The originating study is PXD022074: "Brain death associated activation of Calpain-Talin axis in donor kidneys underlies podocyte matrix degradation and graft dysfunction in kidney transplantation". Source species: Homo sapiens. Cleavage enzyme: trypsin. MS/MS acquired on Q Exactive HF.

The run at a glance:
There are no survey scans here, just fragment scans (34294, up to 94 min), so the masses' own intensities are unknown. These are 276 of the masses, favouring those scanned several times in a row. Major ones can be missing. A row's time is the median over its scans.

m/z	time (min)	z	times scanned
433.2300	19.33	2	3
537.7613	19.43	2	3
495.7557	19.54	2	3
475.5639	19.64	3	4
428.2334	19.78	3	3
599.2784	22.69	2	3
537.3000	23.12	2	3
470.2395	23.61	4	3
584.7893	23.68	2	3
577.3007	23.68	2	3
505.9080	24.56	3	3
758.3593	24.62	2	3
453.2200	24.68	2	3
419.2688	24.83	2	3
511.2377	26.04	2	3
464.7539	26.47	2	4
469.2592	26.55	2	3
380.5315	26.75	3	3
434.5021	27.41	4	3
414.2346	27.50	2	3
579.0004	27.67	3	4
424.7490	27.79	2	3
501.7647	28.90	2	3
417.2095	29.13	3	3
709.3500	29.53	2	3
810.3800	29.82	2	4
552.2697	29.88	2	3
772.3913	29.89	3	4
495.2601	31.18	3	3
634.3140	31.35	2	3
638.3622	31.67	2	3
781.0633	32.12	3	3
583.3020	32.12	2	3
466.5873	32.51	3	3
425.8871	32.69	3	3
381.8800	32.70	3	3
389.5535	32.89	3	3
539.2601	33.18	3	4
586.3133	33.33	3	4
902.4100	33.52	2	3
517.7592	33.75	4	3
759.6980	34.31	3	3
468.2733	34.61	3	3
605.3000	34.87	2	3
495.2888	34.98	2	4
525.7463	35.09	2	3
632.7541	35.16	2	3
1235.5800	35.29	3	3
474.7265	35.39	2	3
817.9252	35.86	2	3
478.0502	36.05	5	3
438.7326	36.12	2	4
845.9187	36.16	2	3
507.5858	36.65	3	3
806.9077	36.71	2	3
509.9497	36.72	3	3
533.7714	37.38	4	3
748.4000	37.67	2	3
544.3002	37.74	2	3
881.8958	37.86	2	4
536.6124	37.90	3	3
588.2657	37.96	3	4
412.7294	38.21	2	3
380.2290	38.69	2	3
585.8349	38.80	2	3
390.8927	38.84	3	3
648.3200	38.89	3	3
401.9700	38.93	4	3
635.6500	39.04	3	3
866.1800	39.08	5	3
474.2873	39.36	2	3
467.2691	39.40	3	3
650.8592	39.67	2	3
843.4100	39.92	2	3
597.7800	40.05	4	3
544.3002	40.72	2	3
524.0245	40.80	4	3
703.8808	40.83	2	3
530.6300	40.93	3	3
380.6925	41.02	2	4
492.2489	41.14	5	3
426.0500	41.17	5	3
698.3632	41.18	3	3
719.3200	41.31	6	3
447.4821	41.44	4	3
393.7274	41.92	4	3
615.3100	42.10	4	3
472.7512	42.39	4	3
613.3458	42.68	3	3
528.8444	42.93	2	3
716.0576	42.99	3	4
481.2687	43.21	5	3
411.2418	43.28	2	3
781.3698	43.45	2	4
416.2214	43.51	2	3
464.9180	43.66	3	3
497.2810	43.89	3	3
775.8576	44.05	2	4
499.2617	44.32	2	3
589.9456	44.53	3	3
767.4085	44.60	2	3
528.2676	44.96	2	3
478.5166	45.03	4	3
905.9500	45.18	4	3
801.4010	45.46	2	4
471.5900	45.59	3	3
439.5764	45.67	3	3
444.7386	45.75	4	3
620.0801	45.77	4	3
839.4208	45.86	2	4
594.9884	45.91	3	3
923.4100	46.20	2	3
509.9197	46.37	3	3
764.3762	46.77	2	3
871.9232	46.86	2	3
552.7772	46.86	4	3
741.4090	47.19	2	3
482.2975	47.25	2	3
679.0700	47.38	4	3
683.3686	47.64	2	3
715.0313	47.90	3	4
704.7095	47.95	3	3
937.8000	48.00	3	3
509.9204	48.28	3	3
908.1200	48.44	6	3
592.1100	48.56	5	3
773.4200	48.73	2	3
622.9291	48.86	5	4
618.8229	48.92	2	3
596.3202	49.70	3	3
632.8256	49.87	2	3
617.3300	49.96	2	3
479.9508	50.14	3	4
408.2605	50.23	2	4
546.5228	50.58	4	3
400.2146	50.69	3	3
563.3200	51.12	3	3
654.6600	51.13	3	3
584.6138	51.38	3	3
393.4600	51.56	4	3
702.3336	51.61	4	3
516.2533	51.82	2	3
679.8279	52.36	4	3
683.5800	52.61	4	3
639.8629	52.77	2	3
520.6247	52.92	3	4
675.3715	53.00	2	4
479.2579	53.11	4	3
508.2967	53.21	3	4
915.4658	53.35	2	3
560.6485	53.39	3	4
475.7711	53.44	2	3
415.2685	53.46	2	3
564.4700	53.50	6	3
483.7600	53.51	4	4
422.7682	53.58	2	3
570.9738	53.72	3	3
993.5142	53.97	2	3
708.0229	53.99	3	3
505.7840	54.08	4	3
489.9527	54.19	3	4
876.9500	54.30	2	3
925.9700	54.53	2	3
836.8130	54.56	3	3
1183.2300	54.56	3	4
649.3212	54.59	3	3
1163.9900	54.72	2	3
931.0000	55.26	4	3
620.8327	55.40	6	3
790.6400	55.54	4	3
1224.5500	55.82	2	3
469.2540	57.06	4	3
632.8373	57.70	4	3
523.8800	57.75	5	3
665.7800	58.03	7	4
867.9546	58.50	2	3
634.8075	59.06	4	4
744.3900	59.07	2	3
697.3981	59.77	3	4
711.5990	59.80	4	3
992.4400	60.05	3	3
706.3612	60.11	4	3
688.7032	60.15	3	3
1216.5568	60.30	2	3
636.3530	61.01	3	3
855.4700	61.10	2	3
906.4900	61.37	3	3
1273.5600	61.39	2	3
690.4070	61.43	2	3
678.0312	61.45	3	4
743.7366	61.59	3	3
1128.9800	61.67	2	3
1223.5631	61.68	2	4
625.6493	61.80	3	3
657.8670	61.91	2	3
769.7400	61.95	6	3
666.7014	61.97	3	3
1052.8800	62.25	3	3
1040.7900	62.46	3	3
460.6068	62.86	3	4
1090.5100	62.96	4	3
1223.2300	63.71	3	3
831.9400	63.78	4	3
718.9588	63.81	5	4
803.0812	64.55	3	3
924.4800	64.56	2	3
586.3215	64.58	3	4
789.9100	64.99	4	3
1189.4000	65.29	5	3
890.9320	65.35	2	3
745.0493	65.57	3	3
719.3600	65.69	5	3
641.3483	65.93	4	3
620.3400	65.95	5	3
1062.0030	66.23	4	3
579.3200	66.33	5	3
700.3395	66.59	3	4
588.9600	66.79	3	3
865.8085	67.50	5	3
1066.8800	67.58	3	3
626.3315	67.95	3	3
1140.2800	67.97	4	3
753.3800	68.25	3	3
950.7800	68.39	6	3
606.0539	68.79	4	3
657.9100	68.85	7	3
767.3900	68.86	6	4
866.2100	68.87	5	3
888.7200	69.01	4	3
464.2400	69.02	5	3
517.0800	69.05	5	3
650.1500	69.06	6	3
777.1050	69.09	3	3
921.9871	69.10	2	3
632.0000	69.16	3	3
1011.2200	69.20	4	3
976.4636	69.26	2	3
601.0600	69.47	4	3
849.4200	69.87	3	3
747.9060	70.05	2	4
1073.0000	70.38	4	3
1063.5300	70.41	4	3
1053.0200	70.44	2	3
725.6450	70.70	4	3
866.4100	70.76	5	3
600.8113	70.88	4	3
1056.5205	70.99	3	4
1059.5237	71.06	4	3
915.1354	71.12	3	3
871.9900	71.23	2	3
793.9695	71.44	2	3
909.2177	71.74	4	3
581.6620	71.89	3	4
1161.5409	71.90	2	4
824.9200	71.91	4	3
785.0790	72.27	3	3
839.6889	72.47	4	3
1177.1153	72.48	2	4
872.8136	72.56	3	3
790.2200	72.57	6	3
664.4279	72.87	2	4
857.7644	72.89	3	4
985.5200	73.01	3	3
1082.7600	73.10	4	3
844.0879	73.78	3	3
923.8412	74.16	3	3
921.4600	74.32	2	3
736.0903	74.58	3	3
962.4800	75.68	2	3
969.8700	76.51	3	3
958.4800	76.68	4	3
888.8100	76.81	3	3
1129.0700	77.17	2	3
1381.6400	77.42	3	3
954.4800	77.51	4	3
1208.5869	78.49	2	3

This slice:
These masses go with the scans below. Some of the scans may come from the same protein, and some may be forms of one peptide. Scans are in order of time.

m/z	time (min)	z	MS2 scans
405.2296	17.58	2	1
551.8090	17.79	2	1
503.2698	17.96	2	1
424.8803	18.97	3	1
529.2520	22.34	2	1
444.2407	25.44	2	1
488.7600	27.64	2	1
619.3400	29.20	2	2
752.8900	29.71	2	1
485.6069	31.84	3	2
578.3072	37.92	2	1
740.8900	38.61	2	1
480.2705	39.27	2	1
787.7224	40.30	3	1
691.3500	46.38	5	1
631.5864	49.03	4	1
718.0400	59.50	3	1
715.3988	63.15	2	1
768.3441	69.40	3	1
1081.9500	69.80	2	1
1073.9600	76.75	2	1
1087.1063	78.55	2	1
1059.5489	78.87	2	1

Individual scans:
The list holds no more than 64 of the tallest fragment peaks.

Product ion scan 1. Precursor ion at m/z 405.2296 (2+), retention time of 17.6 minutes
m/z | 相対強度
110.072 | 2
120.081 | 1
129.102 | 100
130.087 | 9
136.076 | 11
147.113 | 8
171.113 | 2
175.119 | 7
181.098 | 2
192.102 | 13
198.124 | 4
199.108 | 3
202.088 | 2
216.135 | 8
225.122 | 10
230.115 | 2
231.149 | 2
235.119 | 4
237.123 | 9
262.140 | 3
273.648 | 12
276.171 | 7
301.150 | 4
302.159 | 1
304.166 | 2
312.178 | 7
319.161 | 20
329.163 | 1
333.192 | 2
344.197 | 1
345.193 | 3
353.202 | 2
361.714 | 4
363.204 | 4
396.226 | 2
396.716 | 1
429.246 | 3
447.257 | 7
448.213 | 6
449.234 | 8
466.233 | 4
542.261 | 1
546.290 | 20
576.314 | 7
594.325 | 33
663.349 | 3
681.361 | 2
Assignment: SKFKGDK, near certain
Fragment annotation: 129.102 y1-H2O | 594.325 y5 | 319.161 y3 | 130.087 y1-NH3 | 147.113 y1 | 216.135 b2 | 447.257 y4 | 576.314 y5-H2O | 363.204 b3 | 301.150 y3-H2O | 198.124 b2-H2O | 361.714 y6^2+ | 429.246 y4-H2O | 663.349 b6 | 199.108 b2-NH3 | 345.193 b3-H2O | 262.140 y2 | 396.226 parent-H2O^2+ | 353.202 y6-NH3^2+ | 333.192 FKG internal | 396.716 parent-NH3^2+ | 120.081 Imm-F

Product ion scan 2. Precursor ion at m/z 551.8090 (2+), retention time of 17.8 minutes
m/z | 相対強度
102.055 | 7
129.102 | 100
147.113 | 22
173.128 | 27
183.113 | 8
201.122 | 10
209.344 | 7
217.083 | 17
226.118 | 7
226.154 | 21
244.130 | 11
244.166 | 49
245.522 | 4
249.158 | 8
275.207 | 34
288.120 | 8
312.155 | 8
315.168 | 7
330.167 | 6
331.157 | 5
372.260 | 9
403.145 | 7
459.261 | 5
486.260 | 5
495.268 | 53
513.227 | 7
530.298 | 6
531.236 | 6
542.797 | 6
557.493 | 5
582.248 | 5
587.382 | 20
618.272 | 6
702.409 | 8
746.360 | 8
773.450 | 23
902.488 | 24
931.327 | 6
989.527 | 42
Assignment: ISEADKSKPK, near certain
Fragment annotation: 129.102 y1-H2O | 495.268 y9^2+ | 244.166 y2 | 989.527 y9 | 173.128 a2 | 902.488 y8 | 773.450 y7 | 147.113 y1 | 226.154 y2-H2O | 587.382 y5 | 217.083 SE internal | 244.130 DK internal | 201.122 b2 | 372.260 y3 | 702.409 y6 | 183.113 b2-H2O | 312.155 b3-H2O | 288.120 SEA internal | 102.055 Imm-E | 315.168 ADK internal | 403.145 SEAD internal | 542.797 parent-H2O^2+ | 330.167 b3 | 486.260 y9-H2O^2+

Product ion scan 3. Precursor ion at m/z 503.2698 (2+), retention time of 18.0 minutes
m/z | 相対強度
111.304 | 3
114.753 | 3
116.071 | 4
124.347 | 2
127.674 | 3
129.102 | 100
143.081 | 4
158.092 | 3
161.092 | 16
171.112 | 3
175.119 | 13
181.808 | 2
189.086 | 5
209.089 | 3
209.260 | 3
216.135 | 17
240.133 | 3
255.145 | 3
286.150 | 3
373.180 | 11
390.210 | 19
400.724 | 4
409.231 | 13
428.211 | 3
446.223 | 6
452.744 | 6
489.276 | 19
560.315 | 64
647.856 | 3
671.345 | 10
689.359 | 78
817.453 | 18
Assignment: TSKEAVSQR, near certain
Fragment annotation: 689.359 y6 | 560.315 y5 | 489.276 y4 | 390.210 y3 | 817.453 y7 | 216.135 SK internal | 161.092 a2 | 409.231 y7^2+ | 175.119 y1 | 373.180 y3-NH3 | 671.345 y6-H2O | 452.744 y8^2+ | 446.223 b4 | 189.086 b2 | 286.150 y2-NH3 | 428.211 b4-H2O | 158.092 y1-NH3 | 171.112 AV internal

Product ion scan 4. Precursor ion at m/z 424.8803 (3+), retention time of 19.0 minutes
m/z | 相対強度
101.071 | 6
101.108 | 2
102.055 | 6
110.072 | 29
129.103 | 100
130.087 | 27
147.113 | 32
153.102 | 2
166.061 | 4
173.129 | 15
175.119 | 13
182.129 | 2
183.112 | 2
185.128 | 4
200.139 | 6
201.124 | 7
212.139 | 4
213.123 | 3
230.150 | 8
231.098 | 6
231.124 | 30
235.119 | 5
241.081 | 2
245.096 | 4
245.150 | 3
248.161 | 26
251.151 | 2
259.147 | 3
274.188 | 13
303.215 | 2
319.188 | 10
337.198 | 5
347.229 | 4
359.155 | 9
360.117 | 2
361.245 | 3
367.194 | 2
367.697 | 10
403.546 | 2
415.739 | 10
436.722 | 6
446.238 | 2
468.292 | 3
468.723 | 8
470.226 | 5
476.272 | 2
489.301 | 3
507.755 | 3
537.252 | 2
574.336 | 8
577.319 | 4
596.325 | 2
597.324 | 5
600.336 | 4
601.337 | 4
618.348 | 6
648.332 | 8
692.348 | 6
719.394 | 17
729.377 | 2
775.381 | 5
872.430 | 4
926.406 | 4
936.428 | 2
Assignment: AKHPM[+15.9949]DTEVTK, near certain
Fragment annotation: 129.103 y1-H2O | 147.113 y1 | 110.072 Imm-H | 130.087 y1-NH3 | 248.161 y2 | 319.188 b3-H2O | 468.723 y8^2+ | 230.150 y2-H2O | 200.139 b2 | 692.348 y6 | 436.722 y8-CH4SO^2+ | 102.055 Imm-E | 337.198 b3 | 775.381 y7-CH4SO | 347.229 y3 | 577.319 y5 | 926.406 b8 | 183.112 b2-NH3 | 537.252 y9^2+ | 936.428 y8 | 403.546 parent-CH4SO^3+ | 476.272 y4 | 101.108 Imm-K | 182.129 b2-H2O

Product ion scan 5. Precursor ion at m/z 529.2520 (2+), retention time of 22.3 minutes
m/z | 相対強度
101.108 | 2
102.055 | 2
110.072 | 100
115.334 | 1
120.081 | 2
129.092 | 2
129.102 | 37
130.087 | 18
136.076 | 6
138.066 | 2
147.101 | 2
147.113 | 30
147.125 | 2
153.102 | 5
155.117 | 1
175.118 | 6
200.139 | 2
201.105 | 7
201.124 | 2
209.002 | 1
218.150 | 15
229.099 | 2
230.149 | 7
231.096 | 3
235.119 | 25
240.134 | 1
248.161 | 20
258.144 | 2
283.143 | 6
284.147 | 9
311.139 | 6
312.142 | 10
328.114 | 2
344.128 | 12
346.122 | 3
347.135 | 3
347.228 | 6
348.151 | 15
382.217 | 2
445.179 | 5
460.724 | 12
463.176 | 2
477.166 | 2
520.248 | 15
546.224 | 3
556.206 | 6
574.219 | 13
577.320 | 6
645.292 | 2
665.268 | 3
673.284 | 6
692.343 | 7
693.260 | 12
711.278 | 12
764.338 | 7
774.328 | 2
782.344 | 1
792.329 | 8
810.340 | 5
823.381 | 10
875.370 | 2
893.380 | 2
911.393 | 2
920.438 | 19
Relative to scan 4, the neutral mass is about 215.13 Da lighter. Shared peaks include that scan's y1, y2, y3, y5 and y6. Shifted by that mass: scan 4's b8 to 711.278 (b6 here).
Assignment: HPMDTEVTK, near certain
Fragment annotation: 110.072 Imm-H | 129.102 y1-H2O | 147.113 y1 | 235.119 b2 | 248.161 y2 | 920.438 y8 | 130.087 y1-NH3 | 520.248 parent-H2O^2+ | 348.151 b3-H2O | 574.219 PMDTE internal | 693.260 b6-H2O | 344.128 PMD internal | 711.278 b6 | 460.724 y8^2+ | 823.381 y7 | 792.329 b7-H2O | 692.343 y6 | 201.105 PM-CO internal | 230.149 y2-H2O | 673.284 PMDTEV internal | 577.320 y5 | 347.228 y3 | 810.340 b7 | 445.179 PMDT internal | 231.096 TE internal | 346.122 DTE internal | 347.135 b6-H2O^2+ | 229.099 PM internal | 201.124 VT internal | 893.380 b8-H2O | 102.055 Imm-E | 477.166 MDTE internal | 101.108 Imm-K | 911.393 b8 | 328.114 DTE-H2O internal | 463.176 b4-H2O

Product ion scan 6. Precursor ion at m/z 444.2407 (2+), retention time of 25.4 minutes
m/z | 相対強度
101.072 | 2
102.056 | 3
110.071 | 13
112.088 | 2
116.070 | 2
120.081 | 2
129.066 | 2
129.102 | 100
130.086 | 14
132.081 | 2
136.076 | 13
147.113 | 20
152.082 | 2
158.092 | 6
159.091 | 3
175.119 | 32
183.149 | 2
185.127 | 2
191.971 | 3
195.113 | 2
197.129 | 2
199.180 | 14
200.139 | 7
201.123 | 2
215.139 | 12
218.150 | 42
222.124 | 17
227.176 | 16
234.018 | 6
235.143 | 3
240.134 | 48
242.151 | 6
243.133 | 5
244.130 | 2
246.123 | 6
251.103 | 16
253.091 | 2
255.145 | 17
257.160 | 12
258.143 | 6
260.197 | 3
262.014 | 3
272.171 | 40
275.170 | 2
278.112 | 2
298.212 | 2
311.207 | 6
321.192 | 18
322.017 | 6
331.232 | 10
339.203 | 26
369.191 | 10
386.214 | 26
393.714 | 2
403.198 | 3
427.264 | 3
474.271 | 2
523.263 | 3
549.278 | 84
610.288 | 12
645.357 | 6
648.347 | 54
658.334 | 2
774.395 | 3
Assignment: [-17.0265]-QKVYNPR, near certain
Fragment annotation: 549.278 y4 | 648.347 y5 | 240.134 b2 | 272.171 y2 | 175.119 y1 | 339.203 b3 | 386.214 y3 | 321.192 b3-H2O | 222.124 b2-H2O | 255.145 y2-NH3 | 136.076 Imm-Y | 369.191 y3-NH3 | 311.207 a3 | 158.092 y1-NH3 | 112.088 Imm-R-NH3 | 101.072 Imm-Q | 278.112 YN internal

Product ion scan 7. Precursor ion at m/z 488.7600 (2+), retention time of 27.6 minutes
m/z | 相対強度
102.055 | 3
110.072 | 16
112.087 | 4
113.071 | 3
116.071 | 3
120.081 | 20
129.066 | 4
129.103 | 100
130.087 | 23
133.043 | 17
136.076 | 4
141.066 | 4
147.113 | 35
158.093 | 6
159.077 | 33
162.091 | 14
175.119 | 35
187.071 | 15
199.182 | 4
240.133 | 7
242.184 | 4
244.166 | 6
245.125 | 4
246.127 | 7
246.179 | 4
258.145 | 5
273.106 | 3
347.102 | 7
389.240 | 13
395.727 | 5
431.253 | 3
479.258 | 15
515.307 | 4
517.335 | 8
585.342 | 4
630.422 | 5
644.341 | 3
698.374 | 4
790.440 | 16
Assignment: DAC[+57.0215]IKLEK, near certain
Fragment annotation: 129.103 y1-H2O | 147.113 y1 | 159.077 a2 | 130.087 y1-NH3 | 133.043 Imm-C(cam) | 790.440 y6 | 187.071 b2 | 389.240 y3 | 517.335 y4 | 347.102 b3 | 395.727 y6^2+ | 258.145 y2-H2O | 630.422 y5 | 431.253 y7^2+ | 102.055 Imm-E

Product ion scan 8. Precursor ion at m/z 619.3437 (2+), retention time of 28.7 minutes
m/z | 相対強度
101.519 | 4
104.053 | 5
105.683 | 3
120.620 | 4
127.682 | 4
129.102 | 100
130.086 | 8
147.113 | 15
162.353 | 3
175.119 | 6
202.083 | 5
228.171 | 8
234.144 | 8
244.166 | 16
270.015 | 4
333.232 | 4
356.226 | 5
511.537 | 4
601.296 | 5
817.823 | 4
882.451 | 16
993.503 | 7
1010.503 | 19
Assignment: VKQSTEFAISK, very likely
Fragment annotation: 129.102 y1-H2O | 1010.503 y9 | 882.451 y8 | 147.113 y1 | 130.086 y1-NH3 | 228.171 b2 | 234.144 y2 | 993.503 y9-NH3 | 356.226 b3

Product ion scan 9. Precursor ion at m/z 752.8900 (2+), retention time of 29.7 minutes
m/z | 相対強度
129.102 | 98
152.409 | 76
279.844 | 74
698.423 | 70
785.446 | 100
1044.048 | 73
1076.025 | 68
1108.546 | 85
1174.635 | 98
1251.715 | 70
Assignment: MAQSSSKSPELLAR, toss-up
Fragment annotation: 785.446 y7 | 1174.635 y11 | 698.423 y6

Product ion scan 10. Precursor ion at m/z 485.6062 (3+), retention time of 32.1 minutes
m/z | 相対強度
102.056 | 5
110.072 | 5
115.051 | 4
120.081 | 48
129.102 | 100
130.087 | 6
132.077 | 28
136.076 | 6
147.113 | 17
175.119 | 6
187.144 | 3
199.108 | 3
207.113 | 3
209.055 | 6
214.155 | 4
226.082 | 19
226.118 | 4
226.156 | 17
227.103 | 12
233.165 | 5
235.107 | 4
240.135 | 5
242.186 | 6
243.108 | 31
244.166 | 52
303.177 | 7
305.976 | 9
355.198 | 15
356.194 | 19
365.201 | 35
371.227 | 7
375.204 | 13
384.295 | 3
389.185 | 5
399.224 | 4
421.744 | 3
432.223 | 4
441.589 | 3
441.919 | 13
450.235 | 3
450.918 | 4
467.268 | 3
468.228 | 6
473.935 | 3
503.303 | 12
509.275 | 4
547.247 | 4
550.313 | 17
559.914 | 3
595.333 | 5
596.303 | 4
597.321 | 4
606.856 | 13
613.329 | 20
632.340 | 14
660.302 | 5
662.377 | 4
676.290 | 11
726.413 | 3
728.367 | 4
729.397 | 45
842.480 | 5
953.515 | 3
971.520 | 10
Assignment: NQLKELPEKMPK, near certain
Fragment annotation: 129.102 y1-H2O | 244.166 y2 | 729.397 y6 | 365.201 y6^2+ | 243.108 b2 | 613.329 b5 | 226.082 b2-NH3 | 356.194 b3 | 550.313 y9^2+ | 147.113 y1 | 226.156 y2-H2O | 355.198 b6-NH3^2+ | 632.340 y5 | 606.856 y10^2+ | 375.204 y3 | 227.103 PE internal | 503.303 y4 | 971.520 y8 | 371.227 LKE internal | 130.087 y1-NH3 | 242.186 LK internal | 842.480 y7 | 102.056 Imm-E | 389.185 EKM internal | 596.303 b5-NH3 | 597.321 b10-H2O^2+ | 662.377 y11-NH3^2+ | 467.268 b4-NH3 | 953.515 y8-H2O | 421.744 y7^2+ | 726.413 b6 | 199.108 PE-CO internal

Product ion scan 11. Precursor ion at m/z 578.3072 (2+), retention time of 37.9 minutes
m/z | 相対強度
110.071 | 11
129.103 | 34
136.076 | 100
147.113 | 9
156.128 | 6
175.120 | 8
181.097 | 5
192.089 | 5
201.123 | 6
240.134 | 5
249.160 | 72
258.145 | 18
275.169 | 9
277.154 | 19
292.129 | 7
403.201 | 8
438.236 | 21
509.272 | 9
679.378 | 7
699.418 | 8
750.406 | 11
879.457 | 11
Assignment: LYEAGLAYQK, near certain
Fragment annotation: 136.076 Imm-Y | 249.160 a2 | 129.103 y1-H2O | 438.236 y3 | 277.154 b2 | 258.145 y2-NH3 | 879.457 y8 | 750.406 y7 | 147.113 y1 | 275.169 y2 | 509.272 y4 | 679.378 y6 | 292.129 YQ internal

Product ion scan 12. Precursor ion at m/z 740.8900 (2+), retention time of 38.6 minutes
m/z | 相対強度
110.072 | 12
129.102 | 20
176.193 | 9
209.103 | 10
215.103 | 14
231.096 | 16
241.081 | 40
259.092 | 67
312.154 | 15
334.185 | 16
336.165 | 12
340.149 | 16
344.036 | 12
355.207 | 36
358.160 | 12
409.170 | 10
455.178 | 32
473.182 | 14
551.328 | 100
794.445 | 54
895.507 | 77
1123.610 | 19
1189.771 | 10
Assignment: EEVDLTGSVPVHAK, very likely
Fragment annotation: 551.328 y5 | 895.507 y9 | 259.092 b2 | 794.445 y8 | 241.081 b2-H2O | 355.207 y3 | 455.178 b4-H2O | 129.102 y1-H2O | 1123.610 y11 | 340.149 b3-H2O | 334.185 PVH internal | 231.096 a2 | 473.182 b4 | 215.103 VD internal | 110.072 Imm-H | 358.160 b3 | 209.103 HA internal

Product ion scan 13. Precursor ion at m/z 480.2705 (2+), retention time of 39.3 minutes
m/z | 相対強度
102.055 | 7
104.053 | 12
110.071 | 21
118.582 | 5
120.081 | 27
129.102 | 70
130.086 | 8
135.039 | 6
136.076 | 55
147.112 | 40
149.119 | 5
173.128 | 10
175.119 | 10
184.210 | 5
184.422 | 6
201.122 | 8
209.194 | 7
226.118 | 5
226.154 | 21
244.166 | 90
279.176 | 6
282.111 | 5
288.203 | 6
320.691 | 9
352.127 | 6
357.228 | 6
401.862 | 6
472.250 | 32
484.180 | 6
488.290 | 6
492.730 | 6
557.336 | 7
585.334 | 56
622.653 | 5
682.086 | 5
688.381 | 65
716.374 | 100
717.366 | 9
Assignment: SIRDLMPK, toss-up / TVRDLMPK, toss-up
Fragment annotation (top candidate): 716.374 b6 | 244.166 y2 | 129.102 y1-H2O | 688.381 a6 | 585.334 b5 | 147.112 y1 | 472.250 b4 | 226.154 y2-H2O | 104.053 Imm-M | 173.128 a2 | 201.122 b2 | 130.086 y1-NH3 | 557.336 a5 | 488.290 y4 | 357.228 b3

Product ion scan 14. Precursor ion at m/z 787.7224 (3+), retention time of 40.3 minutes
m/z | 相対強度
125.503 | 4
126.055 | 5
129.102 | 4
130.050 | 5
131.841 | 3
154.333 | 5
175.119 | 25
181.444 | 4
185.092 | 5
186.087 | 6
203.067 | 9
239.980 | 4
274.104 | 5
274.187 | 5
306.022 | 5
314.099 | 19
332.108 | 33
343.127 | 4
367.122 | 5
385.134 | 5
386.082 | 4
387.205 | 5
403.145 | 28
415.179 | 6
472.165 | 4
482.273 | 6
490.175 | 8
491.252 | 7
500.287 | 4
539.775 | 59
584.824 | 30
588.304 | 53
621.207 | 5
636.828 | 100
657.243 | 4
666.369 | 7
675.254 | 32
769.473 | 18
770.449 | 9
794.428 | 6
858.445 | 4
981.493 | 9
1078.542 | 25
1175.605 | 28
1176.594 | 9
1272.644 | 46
Assignment: [+42.0106]-SSDASQGVITTPPPPSMPHKER, near certain
Fragment annotation: 636.828 y11^2+ | 539.775 y9^2+ | 588.304 y10^2+ | 1272.644 y11 | 332.108 b3 | 675.254 b7 | 1175.605 y10 | 403.145 b4 | 1078.542 y9 | 175.119 y1 | 314.099 b3-H2O | 981.493 y8 | 203.067 SD internal | 490.175 b5 | 491.252 y8^2+ | 666.369 y5 | 186.087 QG internal | 794.428 y14^2+ | 385.134 b4-H2O | 130.050 b1 | 185.092 PS internal | 274.104 SDA internal | 472.165 b5-H2O | 657.243 b7-H2O

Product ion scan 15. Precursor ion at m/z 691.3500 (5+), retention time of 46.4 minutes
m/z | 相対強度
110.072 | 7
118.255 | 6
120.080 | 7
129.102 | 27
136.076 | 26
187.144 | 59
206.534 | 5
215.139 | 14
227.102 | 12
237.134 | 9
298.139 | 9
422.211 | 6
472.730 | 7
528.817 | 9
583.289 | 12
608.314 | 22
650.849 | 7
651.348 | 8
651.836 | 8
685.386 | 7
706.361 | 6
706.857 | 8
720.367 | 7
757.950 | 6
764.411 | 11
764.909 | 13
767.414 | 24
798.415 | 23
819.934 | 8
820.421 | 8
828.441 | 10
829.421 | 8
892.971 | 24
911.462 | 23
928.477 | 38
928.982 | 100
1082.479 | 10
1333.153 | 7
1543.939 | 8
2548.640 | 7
Assignment: VHGQATGEKLTAYTATPEAIYGTSHVAISPSHR isolated at M+2, toss-up
Fragment annotation: 928.982 b18^2+ isotope | 928.477 b18^2+ | 136.076 Imm-Y | 767.414 y7 | 798.415 y15^2+ | 911.462 y17^2+ | 583.289 y5 | 237.134 b2 | 298.139 PEA internal | 706.857 y13^2+ isotope | 720.367 b14-H2O^2+ | 110.072 Imm-H | 706.361 y13^2+ | 422.211 b4

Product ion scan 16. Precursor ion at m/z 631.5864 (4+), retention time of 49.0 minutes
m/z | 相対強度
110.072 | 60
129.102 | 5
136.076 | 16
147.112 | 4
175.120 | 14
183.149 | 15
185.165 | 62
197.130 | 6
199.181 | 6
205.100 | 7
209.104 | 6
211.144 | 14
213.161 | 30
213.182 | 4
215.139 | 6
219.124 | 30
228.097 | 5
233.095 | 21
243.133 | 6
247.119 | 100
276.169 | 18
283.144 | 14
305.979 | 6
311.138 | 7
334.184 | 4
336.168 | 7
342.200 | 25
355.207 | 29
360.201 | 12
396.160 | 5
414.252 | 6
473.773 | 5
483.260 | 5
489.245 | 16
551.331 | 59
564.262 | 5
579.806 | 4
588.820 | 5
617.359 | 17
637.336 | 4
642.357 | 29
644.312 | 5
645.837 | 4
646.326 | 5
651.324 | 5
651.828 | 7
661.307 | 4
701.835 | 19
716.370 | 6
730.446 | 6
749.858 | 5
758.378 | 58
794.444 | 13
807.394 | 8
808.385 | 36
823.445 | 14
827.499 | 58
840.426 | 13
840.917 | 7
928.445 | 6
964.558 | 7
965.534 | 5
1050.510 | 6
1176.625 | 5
Relative to scan 12, this peptide measures about 1042.55 Da heavier. Recurring here: scan 12's y3, y5 and y8.
Assignment: LPSGQYLQREEVDLTGSVPVHAK, very likely
Fragment annotation: 110.072 Imm-H | 551.331 y5 | 758.378 b13^2+ | 355.207 y3 | 276.169 y5^2+ | 136.076 Imm-Y | 183.149 a2 | 211.144 b2 | 794.444 y8 | 651.828 b11^2+ isotope | 928.445 b17-H2O^2+ | 651.324 b11^2+ | 483.260 b5 | 129.102 y1-H2O | 646.326 b6 | 749.858 b13-NH3^2+ | 147.112 y1

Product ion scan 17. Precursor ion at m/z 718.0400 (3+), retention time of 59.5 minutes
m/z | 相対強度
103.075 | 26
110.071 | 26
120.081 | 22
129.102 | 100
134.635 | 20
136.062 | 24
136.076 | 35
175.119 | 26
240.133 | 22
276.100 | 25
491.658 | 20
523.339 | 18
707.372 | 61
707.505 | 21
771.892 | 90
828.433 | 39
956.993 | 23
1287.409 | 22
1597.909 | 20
Assignment: [-17.0265]-QKEQLEAEAQALRQELER, very likely
Fragment annotation: 771.892 y13^2+ | 707.372 y12^2+ | 828.433 y14^2+ | 175.119 y1 | 956.993 y16^2+ | 240.133 b2

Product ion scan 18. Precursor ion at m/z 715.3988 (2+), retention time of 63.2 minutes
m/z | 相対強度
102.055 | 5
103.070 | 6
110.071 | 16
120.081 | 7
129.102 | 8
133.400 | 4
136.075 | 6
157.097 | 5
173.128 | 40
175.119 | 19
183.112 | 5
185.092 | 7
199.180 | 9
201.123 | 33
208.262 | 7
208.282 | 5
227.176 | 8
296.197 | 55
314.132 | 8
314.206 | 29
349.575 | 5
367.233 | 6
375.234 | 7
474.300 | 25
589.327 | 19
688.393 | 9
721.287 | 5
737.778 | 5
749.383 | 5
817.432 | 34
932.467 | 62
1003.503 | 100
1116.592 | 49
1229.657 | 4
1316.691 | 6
Assignment: LSLLADEVDVLSR, near certain
Fragment annotation: 1003.503 y9 | 932.467 y8 | 296.197 b3-H2O | 1116.592 y10 | 173.128 a2 | 817.432 y7 | 201.123 b2 | 314.206 b3 | 474.300 y4 | 589.327 y5 | 175.119 y1 | 199.180 LL-CO internal | 688.393 y6 | 227.176 LL internal | 375.234 y3 | 1316.691 y12 | 102.055 Imm-E | 183.112 b2-H2O | 1229.657 y11

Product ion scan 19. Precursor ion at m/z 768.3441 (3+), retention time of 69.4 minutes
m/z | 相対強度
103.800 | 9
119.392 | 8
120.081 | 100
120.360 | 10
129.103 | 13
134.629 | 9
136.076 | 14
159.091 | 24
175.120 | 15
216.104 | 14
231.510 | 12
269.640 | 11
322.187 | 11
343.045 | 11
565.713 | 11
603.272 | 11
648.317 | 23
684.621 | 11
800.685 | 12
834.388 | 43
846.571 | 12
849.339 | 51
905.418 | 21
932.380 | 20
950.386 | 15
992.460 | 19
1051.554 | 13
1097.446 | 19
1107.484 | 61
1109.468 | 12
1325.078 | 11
Assignment: RETDTMDTFVDSAWYYFR, near certain
Fragment annotation: 120.081 Imm-F | 1107.484 y8 | 849.339 b7 | 834.388 y5 | 159.091 Imm-W | 648.317 y4 | 905.418 y6 | 932.380 b8-H2O | 992.460 y7 | 1097.446 b9 | 950.386 b8 | 175.120 y1 | 136.076 Imm-Y | 603.272 b5 | 322.187 y2

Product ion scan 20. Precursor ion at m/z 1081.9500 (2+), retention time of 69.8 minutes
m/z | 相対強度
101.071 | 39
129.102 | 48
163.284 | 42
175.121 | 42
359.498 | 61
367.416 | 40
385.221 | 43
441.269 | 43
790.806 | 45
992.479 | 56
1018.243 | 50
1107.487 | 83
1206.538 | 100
Against scan 19, this peptide measures about 140.13 Da lighter. Shared peaks include scan 19's y1, y7 and y8.
Assignment: ETDTM[+15.9949]DTFVDSAWYYFR, very likely
Fragment annotation: 1206.538 y9 | 1107.487 y8 | 992.479 y7 | 175.121 y1

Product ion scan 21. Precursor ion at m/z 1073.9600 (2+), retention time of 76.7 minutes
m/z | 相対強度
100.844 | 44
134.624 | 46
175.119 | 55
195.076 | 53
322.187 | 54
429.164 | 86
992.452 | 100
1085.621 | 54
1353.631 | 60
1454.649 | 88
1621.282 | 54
Relative to scan 19, the neutral mass is about 156.11 Da lighter. Shared peaks include that scan's y1, y2 and y7.
Assignment: ETDTMDTFVDSAWYYFR, very likely
Fragment annotation: 992.452 y7 | 1454.649 y11 | 429.164 b4-H2O | 1353.631 y10 | 175.119 y1 | 322.187 y2

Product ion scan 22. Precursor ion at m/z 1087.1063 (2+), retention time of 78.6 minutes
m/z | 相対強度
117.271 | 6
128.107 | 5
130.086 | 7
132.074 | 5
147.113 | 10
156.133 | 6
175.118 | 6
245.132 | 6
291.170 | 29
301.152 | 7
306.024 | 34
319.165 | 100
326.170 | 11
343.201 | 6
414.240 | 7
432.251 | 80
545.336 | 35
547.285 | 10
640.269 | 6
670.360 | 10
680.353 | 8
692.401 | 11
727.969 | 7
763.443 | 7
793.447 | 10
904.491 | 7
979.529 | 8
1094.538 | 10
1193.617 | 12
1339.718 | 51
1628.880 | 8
Assignment: [+42.0106]-LYILFAAPPEKDILWDVK, toss-up
Fragment annotation: 319.165 b2 | 432.251 b3 | 1339.718 y11 | 545.336 b4 | 291.170 a2 | 692.401 b5 | 547.285 y4 | 147.113 y1 | 670.360 y11^2+ | 1628.880 y14 | 763.443 b6 | 130.086 y1-NH3 | 414.240 b3-H2O | 301.152 b2-H2O | 343.201 y3-H2O | 128.107 a1

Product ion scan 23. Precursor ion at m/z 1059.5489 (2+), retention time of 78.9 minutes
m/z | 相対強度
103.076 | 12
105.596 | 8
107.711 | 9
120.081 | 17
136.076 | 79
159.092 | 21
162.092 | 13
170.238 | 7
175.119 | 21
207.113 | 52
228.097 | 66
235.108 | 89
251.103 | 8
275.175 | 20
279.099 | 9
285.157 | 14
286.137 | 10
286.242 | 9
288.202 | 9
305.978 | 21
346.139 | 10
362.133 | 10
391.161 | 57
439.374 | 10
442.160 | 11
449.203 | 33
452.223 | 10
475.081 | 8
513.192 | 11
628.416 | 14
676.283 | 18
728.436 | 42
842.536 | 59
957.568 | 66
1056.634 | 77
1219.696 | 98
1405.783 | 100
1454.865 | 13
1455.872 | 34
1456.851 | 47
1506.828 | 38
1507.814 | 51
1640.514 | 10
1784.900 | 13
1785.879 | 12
Assignment: YAVDYTWYVDTILNLIR, near certain
Fragment annotation: 1405.783 y11 | 1219.696 y10 | 235.108 b2 | 136.076 Imm-Y | 1056.634 y9 | 957.568 y8 | 842.536 y7 | 207.113 a2 | 1506.828 y12 | 449.203 b4 | 175.119 y1 | 159.092 Imm-W | 628.416 y5 | 1784.900 y14 | 286.137 AVD internal | 288.202 y2 | 279.099 DY internal | 251.103 DY-CO internal

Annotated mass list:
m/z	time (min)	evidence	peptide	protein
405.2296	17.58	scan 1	SKFKGDK	AP2A2 (or a close relative)
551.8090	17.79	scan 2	ISEADKSKPK	LARS2
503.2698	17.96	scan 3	TSKEAVSQR	AP2A2
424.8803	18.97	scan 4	AKHPM[+15.9949]DTEVTK	AP2A2
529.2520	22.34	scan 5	HPMDTEVTK	AP2A2
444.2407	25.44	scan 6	[-17.0265]-QKVYNPR	DHX15
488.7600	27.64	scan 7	DAC[+57.0215]IKLEK	AGO1
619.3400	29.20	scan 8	VKQSTEFAISK	MTMR10
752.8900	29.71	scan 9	MAQSSSKSPELLAR (uncertain)	CUL1, if the peptide is right
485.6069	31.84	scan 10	NQLKELPEKMPK	DCN
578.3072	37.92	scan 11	LYEAGLAYQK	LARS2
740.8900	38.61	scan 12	EEVDLTGSVPVHAK	LARS2
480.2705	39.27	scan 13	SIRDLMPK (only a guess)	-
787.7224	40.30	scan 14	[+42.0106]-SSDASQGVITTPPPPSMPHKER	ADD3
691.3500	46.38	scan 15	VHGQATGEKLTAYTATPEAIYGTSHVAISPSHR isolated at M+2 (uncertain)	LARS2, if the peptide is right
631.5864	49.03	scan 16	LPSGQYLQREEVDLTGSVPVHAK	LARS2
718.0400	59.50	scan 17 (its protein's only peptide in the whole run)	[-17.0265]-QKEQLEAEAQALRQELER	PBXIP1 (rests on one peptide)
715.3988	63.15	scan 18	LSLLADEVDVLSR	MTMR10
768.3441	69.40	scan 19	RETDTMDTFVDSAWYYFR	LARS2
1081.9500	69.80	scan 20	ETDTM[+15.9949]DTFVDSAWYYFR	LARS2
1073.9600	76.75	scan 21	ETDTMDTFVDSAWYYFR	LARS2
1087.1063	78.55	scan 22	[+42.0106]-LYILFAAPPEKDILWDVK (only a guess)	LARS2, if the peptide is right
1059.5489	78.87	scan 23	YAVDYTWYVDTILNLIR	AP2A2

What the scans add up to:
- Scans 1, 3, 4, 5 and 23: 5 peptides of AP-2 complex subunit alpha-2 (AP2A2, O94973). These scans cover residues 42-48, 434-450, 857-867 and 922-930 of its 939 residues. 1 of the peptides could also come from a close relative.
- Scans 2, 11, 12, 16, 19, 20 and 21: 6 peptides of Leucine--tRNA ligase, mitochondrial (LARS2, Q15031). These scans cover residues 74-83, 192-201, 515-532 and 606-628 of its 903 residues. Scans 15 and 22 may belong here too.
- Scans 8 and 18: 2 peptides of Myotubularin-related protein 10 (MTMR10, Q9NXD2). These scans cover residues 512-522 and 682-694 of its 777 residues.